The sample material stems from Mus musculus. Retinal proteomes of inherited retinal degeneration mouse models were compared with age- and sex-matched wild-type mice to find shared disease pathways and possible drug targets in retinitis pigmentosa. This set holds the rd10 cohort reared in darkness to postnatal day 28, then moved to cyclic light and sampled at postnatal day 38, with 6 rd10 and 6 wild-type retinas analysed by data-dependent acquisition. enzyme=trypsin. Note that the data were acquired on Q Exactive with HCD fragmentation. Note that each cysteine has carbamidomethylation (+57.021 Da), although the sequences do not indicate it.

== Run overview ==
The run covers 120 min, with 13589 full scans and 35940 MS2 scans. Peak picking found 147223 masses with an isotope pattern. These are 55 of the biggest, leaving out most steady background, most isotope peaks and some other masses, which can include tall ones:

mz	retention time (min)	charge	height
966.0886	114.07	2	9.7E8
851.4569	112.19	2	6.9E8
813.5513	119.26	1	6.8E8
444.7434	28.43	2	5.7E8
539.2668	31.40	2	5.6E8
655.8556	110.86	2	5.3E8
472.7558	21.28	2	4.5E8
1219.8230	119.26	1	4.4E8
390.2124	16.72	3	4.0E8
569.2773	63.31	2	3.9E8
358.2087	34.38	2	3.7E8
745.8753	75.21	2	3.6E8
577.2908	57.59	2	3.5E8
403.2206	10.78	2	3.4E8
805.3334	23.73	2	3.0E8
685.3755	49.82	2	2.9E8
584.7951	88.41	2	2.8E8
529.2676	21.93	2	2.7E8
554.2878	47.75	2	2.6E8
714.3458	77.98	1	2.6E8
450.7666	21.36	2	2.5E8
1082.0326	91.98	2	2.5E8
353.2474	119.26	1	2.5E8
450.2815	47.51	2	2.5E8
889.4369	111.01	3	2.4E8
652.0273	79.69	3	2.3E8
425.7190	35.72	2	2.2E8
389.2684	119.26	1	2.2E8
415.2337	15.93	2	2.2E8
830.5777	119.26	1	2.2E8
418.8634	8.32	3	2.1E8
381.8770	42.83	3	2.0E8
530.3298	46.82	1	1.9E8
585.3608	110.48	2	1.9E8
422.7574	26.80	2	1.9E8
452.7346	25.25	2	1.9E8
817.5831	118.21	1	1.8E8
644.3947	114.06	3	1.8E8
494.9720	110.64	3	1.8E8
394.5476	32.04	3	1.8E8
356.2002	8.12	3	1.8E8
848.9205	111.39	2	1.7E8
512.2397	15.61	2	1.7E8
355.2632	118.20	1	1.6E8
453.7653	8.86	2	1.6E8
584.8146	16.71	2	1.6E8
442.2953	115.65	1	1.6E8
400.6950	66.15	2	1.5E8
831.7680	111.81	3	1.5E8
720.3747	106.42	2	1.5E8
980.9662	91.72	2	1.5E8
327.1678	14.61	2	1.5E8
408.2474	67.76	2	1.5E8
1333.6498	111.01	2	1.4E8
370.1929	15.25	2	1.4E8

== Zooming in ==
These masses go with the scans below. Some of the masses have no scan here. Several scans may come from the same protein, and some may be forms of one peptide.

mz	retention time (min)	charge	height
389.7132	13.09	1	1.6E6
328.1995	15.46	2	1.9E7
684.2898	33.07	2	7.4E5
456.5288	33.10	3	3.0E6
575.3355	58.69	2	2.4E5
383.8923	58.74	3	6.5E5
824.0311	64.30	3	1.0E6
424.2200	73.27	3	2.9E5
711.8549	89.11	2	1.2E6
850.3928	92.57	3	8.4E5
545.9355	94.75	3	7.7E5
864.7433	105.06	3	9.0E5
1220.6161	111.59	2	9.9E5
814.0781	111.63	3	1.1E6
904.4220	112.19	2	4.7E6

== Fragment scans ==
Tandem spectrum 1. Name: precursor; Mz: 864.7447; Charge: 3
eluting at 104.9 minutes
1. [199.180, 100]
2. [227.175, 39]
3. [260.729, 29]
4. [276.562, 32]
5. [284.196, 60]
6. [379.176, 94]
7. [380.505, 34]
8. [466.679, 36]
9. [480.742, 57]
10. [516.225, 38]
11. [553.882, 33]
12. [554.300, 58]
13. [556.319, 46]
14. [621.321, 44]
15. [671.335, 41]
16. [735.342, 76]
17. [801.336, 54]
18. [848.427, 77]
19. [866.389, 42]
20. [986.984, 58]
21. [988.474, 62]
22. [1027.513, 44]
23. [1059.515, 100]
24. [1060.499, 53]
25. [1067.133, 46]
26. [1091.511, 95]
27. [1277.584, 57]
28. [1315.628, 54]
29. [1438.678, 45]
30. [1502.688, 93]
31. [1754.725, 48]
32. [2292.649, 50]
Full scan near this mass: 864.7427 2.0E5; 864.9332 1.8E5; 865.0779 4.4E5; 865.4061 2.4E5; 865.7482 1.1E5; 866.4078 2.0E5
Best match: YTEHSTVGLAQQWDQLDQLGM(+15.99)R
Confidence: fairly high, 90%
Source protein: Spectrin alpha chain, non-erythrocytic 1 (Sptan1, P16546)
Ion assignments: [(379.18, "y3"), (556.32, "y5-CH4SO"), (735.34, "y6"), (848.43, "y7"), (988.47, "b9"), (1027.51, "y9-CH4SO"), (1059.52, "b10"), (1091.51, "y9"), (1277.58, "y10"), (1315.63, "b12")]

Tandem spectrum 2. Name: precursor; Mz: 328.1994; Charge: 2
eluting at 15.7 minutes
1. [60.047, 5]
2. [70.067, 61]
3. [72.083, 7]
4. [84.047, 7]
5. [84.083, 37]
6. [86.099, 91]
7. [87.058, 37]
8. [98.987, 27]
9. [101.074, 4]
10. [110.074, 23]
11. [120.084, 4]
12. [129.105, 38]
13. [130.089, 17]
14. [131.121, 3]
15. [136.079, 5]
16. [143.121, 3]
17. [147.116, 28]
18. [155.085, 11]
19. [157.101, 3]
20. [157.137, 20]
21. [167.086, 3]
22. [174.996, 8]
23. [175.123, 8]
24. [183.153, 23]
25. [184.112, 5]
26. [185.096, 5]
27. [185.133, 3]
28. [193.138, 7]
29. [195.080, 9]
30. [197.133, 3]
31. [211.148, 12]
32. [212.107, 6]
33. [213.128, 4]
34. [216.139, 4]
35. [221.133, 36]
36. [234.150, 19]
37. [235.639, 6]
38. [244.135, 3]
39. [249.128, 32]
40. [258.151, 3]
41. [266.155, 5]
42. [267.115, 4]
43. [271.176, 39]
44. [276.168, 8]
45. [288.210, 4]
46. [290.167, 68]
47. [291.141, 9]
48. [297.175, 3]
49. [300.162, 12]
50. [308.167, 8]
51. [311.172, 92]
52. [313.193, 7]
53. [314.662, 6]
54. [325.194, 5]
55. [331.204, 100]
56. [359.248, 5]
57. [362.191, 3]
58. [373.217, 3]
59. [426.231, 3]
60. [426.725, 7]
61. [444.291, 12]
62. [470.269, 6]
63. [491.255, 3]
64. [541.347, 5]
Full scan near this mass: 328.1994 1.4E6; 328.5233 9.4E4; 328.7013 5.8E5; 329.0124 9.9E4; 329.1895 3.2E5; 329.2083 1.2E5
Best match: unassigned

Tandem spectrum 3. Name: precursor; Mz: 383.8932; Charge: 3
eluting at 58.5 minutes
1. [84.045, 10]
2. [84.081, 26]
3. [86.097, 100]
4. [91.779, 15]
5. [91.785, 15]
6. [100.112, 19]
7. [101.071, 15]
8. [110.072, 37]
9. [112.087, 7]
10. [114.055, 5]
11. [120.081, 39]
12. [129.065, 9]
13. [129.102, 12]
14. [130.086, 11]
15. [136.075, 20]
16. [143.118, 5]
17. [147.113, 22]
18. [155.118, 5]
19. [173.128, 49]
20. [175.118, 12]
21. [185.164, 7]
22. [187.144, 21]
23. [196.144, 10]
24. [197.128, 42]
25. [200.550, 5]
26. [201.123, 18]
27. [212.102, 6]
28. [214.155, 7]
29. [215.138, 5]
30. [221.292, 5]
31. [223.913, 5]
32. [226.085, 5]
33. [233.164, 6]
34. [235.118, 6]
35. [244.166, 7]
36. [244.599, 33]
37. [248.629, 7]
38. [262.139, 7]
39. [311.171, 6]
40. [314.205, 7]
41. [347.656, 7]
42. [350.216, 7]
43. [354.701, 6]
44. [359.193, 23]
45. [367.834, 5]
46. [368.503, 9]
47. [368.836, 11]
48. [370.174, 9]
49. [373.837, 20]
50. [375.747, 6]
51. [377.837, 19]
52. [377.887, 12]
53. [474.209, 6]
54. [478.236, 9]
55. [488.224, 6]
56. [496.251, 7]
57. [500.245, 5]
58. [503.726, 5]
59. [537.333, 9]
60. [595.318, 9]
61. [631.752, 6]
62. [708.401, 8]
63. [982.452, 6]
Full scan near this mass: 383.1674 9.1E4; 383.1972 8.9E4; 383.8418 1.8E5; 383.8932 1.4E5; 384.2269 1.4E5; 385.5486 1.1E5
Best match: QLSILVHPDK
Confidence: high, 99%
Source protein: DnaJ homolog subfamily C member 8 (Dnajc8, Q6NZB0)
Ion assignments: [(84.05, "imm Q-NH3"), (84.08, "imm K-NH3"), (86.10, "imm L/I"), (101.07, "a1"), (110.07, "imm H"), (129.10, "y1-H2O"), (130.09, "y1-NH3"), (147.11, "y1"), (214.16, "a2"), (248.63, "y4++"), (262.14, "y2"), (311.17, "b3-H2O"), (314.21, "internal LSI"), (350.22, "internal LVH"), (354.70, "y6++"), (359.19, "y3"), (377.89, "parent-H2O+++"), (478.24, "y4-H2O"), (496.25, "y4"), (537.33, "b5-H2O"), (595.32, "y5"), (708.40, "y6")]

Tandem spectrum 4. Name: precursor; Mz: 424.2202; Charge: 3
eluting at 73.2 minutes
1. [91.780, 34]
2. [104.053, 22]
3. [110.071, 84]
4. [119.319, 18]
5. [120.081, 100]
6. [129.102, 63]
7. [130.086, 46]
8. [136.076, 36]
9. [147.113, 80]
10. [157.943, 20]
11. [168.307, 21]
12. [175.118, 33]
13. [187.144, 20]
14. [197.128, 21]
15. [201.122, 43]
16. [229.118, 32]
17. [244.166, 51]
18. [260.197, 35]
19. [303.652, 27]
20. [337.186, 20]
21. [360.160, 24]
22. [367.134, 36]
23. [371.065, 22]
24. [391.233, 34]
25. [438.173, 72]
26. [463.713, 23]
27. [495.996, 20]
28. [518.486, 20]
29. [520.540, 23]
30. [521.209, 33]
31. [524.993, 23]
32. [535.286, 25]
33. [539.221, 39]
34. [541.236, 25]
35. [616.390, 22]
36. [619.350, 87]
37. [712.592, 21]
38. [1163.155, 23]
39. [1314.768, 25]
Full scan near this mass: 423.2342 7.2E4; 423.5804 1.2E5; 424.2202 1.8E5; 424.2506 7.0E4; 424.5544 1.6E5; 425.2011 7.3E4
Best match: HGDGATLDIMLK
Confidence: high, 99%
Source protein: Puromycin-sensitive aminopeptidase (Npepps, Q11011)
Ion assignments: [(104.05, "imm M"), (110.07, "imm H"), (129.10, "y1-H2O"), (130.09, "y1-NH3"), (147.11, "y1"), (201.12, "internal LD-CO"), (229.12, "internal LD"), (260.20, "y2"), (360.16, "internal DIM"), (367.13, "b4"), (391.23, "y3"), (438.17, "b5"), (521.21, "b6-H2O"), (539.22, "b6"), (619.35, "y5")]

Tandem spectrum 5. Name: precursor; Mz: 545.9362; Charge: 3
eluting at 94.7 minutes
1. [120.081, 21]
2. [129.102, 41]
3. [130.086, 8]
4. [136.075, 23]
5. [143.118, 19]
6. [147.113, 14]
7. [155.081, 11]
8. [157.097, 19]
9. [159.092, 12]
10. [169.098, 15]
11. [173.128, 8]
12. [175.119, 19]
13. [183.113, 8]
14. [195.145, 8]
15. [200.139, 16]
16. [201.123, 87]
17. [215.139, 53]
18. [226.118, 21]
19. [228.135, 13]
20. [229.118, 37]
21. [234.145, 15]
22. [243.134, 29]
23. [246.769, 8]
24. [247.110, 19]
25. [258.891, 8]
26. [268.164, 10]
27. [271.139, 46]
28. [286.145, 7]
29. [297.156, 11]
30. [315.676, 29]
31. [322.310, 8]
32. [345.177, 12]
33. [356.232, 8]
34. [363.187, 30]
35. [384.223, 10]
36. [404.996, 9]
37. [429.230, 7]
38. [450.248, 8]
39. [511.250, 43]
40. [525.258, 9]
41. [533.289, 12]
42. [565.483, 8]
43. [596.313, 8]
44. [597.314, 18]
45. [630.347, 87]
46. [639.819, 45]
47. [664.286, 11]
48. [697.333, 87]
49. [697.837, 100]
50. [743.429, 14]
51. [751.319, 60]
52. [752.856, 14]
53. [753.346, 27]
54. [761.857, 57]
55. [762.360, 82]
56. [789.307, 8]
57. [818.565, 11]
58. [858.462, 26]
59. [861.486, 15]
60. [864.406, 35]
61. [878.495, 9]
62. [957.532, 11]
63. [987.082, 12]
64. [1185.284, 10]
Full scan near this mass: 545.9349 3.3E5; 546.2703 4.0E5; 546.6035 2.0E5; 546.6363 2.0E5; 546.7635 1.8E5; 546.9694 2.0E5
Best match: LEDSYRFQFFQR
Confidence: high, 99%
Source protein: Spectrin alpha chain, non-erythrocytic 1 (Sptan1, P16546)
Ion assignments: [(120.08, "imm F"), (136.08, "imm Y"), (175.12, "y1"), (215.14, "a2"), (243.13, "b2"), (363.19, "y5++"), (450.25, "y3"), (511.25, "b8-H2O++"), (596.31, "y8++"), (597.31, "y4"), (639.82, "y9++"), (697.33, "y10++"), (697.84, "y10++ M+1"), (752.86, "y11-H2O++"), (753.35, "y11-NH3++"), (761.86, "y11++"), (762.36, "y11++ M+1")]
Probably co-isolated: GVNLPGAAVDLPAVSEK (3+), giving y1 147.11, b2 157.10, b3 271.14, b4 384.22, y5 533.29, y6 630.35, y7 743.43, y8 858.46

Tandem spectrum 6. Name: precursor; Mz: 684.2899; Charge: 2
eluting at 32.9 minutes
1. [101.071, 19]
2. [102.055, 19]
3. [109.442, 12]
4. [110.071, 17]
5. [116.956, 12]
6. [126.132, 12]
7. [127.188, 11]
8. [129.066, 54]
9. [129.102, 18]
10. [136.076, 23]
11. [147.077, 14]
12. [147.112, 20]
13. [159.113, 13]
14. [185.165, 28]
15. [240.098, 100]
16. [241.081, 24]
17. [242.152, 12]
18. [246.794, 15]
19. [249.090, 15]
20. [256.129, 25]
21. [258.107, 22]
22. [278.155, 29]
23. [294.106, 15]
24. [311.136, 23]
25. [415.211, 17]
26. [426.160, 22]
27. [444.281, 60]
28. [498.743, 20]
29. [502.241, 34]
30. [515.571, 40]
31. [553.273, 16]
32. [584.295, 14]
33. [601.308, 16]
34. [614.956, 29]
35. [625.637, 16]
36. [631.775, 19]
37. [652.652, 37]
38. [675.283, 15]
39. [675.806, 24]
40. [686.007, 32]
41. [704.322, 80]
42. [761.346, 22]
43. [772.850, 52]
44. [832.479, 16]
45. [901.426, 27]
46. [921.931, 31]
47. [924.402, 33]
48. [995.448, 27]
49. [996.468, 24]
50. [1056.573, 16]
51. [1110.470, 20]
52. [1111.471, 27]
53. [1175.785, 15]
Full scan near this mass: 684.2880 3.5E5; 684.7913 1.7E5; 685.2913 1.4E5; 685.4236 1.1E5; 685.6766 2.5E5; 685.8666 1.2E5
Best match: EQADYCVSHMK
Confidence: high, 99%
Source protein: Spectrin alpha chain, non-erythrocytic 1 (Sptan1, P16546)
Ion assignments: [(101.07, "imm Q"), (102.06, "a1"), (110.07, "imm H"), (129.10, "y1-H2O"), (136.08, "imm Y"), (147.11, "y1"), (240.10, "b2-H2O"), (241.08, "b2-NH3"), (258.11, "b2"), (278.16, "y2"), (311.14, "b3-H2O"), (415.21, "y3"), (426.16, "b4-H2O"), (502.24, "y4"), (601.31, "y5"), (675.28, "parent-H2O++"), (761.35, "y6"), (924.40, "y7"), (1110.47, "y9"), (1111.47, "y9 M+1")]

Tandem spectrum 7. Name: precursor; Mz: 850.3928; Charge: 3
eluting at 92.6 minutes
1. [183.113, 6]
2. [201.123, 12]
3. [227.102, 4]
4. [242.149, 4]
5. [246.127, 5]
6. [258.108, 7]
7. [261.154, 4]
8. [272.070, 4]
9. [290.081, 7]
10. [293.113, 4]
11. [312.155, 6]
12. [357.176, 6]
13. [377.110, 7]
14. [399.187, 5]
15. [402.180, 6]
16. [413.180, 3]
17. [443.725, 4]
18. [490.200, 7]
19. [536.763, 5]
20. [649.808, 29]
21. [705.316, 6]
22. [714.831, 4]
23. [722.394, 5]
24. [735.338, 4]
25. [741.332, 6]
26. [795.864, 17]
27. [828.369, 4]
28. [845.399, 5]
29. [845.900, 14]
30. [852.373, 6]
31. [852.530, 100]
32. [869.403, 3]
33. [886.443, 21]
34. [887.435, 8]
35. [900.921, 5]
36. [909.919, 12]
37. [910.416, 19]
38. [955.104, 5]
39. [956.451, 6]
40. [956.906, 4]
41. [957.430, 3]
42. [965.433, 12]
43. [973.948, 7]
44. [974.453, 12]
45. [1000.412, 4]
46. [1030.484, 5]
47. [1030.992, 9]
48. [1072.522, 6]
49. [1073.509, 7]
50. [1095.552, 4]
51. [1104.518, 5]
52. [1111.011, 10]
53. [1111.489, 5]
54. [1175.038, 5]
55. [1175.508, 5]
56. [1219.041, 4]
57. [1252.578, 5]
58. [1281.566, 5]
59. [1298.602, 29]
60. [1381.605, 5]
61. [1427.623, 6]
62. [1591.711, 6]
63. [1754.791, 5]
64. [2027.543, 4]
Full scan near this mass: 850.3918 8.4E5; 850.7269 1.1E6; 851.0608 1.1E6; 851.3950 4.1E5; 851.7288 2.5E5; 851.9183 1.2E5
Best match: LSECLQEVYEPEWPGRDEANK
Confidence: high, 99%
Source protein: Myc box-dependent-interacting protein 1 (Bin1, O08539)
Ion assignments: [(183.11, "b2-H2O"), (201.12, "b2"), (261.15, "y2"), (312.16, "b3-H2O"), (357.18, "internal QEV"), (377.11, "internal SEC"), (402.18, "internal CLQ"), (413.18, "internal PEW"), (443.73, "y8++"), (490.20, "b4"), (536.76, "y9++"), (649.81, "y11++"), (705.32, "y12-H2O++"), (795.86, "y13++"), (845.40, "y14++"), (869.40, "y8-NH3"), (886.44, "y8"), (900.92, "y15-H2O++"), (909.92, "y15++"), (910.42, "y15++ M+1"), (965.43, "y16-NH3++"), (973.95, "y16++"), (974.45, "y16++ M+1"), (1030.48, "y17++"), (1030.99, "y17++ M+1"), (1072.52, "y9"), (1104.52, "b9-H2O"), (1175.04, "y19++"), (1281.57, "y11-NH3"), (1298.60, "y11")]

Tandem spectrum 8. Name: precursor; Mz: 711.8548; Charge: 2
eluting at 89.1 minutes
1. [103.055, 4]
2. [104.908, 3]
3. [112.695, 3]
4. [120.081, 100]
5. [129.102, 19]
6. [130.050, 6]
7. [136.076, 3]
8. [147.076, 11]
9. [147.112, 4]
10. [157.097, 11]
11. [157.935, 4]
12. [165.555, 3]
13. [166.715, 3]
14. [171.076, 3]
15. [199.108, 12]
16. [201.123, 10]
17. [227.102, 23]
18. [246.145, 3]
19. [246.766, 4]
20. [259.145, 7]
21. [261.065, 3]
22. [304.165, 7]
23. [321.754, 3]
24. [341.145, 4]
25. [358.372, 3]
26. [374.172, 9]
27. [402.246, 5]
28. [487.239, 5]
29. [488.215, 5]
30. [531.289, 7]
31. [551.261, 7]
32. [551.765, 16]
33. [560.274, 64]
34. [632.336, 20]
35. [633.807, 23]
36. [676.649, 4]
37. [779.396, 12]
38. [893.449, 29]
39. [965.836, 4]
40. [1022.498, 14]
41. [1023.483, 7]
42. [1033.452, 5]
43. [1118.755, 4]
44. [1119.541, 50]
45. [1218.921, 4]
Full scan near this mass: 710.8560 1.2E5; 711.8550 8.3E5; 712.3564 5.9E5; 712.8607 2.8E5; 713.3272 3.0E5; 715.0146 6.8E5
Best match: GVFPENFTERVQ
Confidence: high, 99%
Source protein: Myc box-dependent-interacting protein 1 (Bin1, O08539)
Ion assignments: [(120.08, "imm F"), (129.10, "a2"), (130.05, "y1-NH3"), (147.08, "y1"), (157.10, "b2"), (199.11, "internal PE-CO"), (227.10, "internal PE"), (246.15, "y2"), (304.17, "b3"), (341.15, "internal PEN"), (374.17, "internal FPE"), (402.25, "y3"), (488.22, "internal FPEN"), (531.29, "y4"), (551.77, "y9-NH3++"), (560.27, "y9++"), (632.34, "y5"), (633.81, "y10++"), (893.45, "y7"), (1022.50, "y8"), (1119.54, "y9")]

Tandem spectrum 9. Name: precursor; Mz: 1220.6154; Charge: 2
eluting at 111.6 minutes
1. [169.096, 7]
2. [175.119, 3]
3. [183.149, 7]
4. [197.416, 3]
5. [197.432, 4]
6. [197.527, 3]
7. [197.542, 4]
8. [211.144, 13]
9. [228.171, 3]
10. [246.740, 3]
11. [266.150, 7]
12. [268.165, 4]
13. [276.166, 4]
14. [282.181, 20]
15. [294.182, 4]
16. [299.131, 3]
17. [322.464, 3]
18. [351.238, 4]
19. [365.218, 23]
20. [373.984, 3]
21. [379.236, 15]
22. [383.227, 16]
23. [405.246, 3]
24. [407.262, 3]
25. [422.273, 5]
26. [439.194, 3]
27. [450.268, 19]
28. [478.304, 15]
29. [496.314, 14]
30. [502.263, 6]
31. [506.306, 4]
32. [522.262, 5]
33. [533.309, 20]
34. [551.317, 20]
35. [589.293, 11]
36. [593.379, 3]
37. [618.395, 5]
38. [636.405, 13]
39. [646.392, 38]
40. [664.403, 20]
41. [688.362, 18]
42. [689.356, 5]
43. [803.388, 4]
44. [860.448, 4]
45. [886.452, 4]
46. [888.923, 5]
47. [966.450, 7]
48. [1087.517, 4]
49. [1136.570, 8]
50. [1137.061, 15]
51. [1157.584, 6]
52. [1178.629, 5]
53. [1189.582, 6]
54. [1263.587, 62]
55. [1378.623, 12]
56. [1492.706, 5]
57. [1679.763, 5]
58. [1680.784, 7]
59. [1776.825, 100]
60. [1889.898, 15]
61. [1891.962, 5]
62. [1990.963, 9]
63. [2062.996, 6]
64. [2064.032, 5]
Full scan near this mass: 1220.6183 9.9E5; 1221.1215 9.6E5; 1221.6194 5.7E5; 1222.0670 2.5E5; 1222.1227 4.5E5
Best match: PAPLATLPSTLDPAEYDVSPETR
Confidence: high, 99%
Source protein: NADH dehydrogenase [ubiquinone] 1 beta subcomplex subunit 4 (Ndufb4, Q9CQC7)
Ion assignments: [(169.10, "b2"), (175.12, "y1"), (183.15, "internal PL-CO"), (211.14, "internal PL"), (266.15, "b3"), (276.17, "y2"), (282.18, "internal APL"), (351.24, "a4"), (379.24, "b4"), (383.23, "internal PLAT"), (422.27, "a5"), (450.27, "b5"), (496.31, "internal PLATL"), (502.26, "y4"), (533.31, "b6-H2O"), (551.32, "b6"), (589.29, "y5"), (636.41, "a7"), (646.39, "b7-H2O"), (664.40, "b7"), (688.36, "y6"), (803.39, "y7"), (888.92, "y16++"), (966.45, "y8"), (1136.57, "y21++"), (1263.59, "y11"), (1378.62, "y12"), (1679.76, "y15"), (1776.83, "y16"), (1889.90, "y17"), (1990.96, "y18")]

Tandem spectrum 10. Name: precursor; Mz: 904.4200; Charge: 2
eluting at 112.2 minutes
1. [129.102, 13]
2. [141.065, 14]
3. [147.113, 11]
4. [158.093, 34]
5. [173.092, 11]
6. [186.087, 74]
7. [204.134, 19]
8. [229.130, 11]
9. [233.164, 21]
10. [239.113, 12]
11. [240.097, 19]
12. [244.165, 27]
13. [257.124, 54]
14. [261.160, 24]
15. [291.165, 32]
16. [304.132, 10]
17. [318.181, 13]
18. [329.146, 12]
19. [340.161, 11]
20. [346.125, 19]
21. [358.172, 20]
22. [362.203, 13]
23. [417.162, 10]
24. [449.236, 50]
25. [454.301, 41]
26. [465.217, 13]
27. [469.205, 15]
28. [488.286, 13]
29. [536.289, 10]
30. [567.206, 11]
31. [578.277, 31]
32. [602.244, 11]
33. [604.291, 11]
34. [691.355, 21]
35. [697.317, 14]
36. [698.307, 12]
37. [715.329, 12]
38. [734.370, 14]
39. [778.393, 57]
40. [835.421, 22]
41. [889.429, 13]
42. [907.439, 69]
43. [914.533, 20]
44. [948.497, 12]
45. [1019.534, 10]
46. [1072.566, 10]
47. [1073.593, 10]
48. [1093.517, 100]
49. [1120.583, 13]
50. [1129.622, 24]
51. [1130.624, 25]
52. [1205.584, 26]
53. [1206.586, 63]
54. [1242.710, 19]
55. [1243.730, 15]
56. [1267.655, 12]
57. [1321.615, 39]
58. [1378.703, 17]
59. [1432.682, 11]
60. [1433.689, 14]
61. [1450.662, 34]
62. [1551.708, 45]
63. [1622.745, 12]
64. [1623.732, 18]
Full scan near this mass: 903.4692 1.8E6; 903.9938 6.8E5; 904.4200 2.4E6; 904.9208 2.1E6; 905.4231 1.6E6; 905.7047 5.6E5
Best match: NAATEDLWESLESASGK
Confidence: high, 99%
Source protein: Puromycin-sensitive aminopeptidase (Npepps, Q11011)
Ion assignments: [(129.10, "y1-H2O"), (147.11, "y1"), (158.09, "a2"), (173.09, "internal AT"), (186.09, "b2"), (204.13, "y2"), (229.13, "a3"), (239.11, "b3-H2O"), (240.10, "b3-NH3"), (257.12, "b3"), (291.17, "y3"), (340.16, "b4-H2O"), (346.13, "internal TED"), (358.17, "b4"), (362.20, "y4"), (417.16, "internal ATED"), (449.24, "y5"), (469.21, "b5-H2O"), (578.28, "y6"), (602.24, "b6"), (691.36, "y7"), (697.32, "b7-H2O"), (698.31, "b7-NH3"), (715.33, "b7"), (778.39, "y8"), (889.43, "y9-H2O"), (907.44, "y9"), (1093.52, "y10"), (1206.59, "y11"), (1321.62, "y12"), (1450.66, "y13"), (1551.71, "y14"), (1622.75, "y15")]

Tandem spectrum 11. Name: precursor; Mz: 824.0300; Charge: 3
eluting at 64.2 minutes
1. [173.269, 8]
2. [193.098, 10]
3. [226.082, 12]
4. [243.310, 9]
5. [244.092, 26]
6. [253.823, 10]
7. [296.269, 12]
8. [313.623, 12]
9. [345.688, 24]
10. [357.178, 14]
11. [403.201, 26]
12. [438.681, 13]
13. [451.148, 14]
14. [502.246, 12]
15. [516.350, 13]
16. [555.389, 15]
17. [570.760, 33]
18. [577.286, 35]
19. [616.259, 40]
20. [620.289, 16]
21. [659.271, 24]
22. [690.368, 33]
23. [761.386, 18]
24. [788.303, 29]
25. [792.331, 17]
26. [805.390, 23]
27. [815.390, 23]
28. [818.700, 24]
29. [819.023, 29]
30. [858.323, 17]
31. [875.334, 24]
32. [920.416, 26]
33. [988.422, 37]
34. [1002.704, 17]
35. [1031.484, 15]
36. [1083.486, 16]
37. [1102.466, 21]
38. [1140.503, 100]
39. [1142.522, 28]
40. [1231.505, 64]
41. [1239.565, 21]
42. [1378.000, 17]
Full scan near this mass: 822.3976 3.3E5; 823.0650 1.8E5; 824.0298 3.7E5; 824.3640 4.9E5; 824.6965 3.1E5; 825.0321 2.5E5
Best match: REDEEESLNEVGYDDIGGCRK
Confidence: high, 99%
Source protein: Transitional endoplasmic reticulum ATPase (Vcp, Q01853)
Ion assignments: [(226.08, "internal NE-H2O"), (244.09, "internal NE"), (345.69, "y6++"), (357.18, "internal LNE"), (403.20, "y7++"), (451.15, "internal GYDD"), (570.76, "y10++"), (577.29, "y5"), (616.26, "b10++"), (620.29, "y11++"), (659.27, "b5"), (690.37, "y6"), (788.30, "b6"), (805.39, "y7"), (858.32, "b7-NH3"), (875.33, "b7"), (920.42, "y8"), (988.42, "b8"), (1083.49, "y9"), (1102.47, "b9"), (1140.50, "y10"), (1231.51, "b10"), (1239.57, "y11")]

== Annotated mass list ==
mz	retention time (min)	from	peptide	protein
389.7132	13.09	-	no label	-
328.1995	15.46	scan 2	no label	-
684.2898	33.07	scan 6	EQADYCVSHMK	Sptan1
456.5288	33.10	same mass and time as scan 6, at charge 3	EQADYCVSHMK	Sptan1
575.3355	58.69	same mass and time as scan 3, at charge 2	QLSILVHPDK	Dnajc8
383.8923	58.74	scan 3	QLSILVHPDK	Dnajc8
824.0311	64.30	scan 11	REDEEESLNEVGYDDIGGCRK	Vcp
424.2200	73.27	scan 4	HGDGATLDIMLK	Npepps
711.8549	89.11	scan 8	GVFPENFTERVQ	Bin1
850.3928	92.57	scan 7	LSECLQEVYEPEWPGRDEANK	Bin1
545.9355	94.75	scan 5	LEDSYRFQFFQR	Sptan1
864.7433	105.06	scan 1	YTEHSTVGLAQQWDQLDQLGM(+15.99)R	Sptan1
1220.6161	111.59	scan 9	PAPLATLPSTLDPAEYDVSPETR	Ndufb4
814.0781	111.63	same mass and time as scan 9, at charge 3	PAPLATLPSTLDPAEYDVSPETR	Ndufb4
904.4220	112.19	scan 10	NAATEDLWESLESASGK	Npepps

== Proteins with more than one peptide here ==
- Scans 1, 5 and 6: 3 peptides of Spectrin alpha chain, non-erythrocytic 1 (Sptan1, P16546). These scans cover residues 40-51, 2282-2303 and 2436-2446 of its 2472 residues.
- Scans 4 and 10: 2 peptides of Puromycin-sensitive aminopeptidase (Npepps, Q11011). These scans cover residues 473-489 and 755-766 of its 920 residues.
- Scans 7 and 8: 2 peptides of Myc box-dependent-interacting protein 1 (Bin1, O08539). These scans cover residues 82-102 and 577-588 of its 588 residues.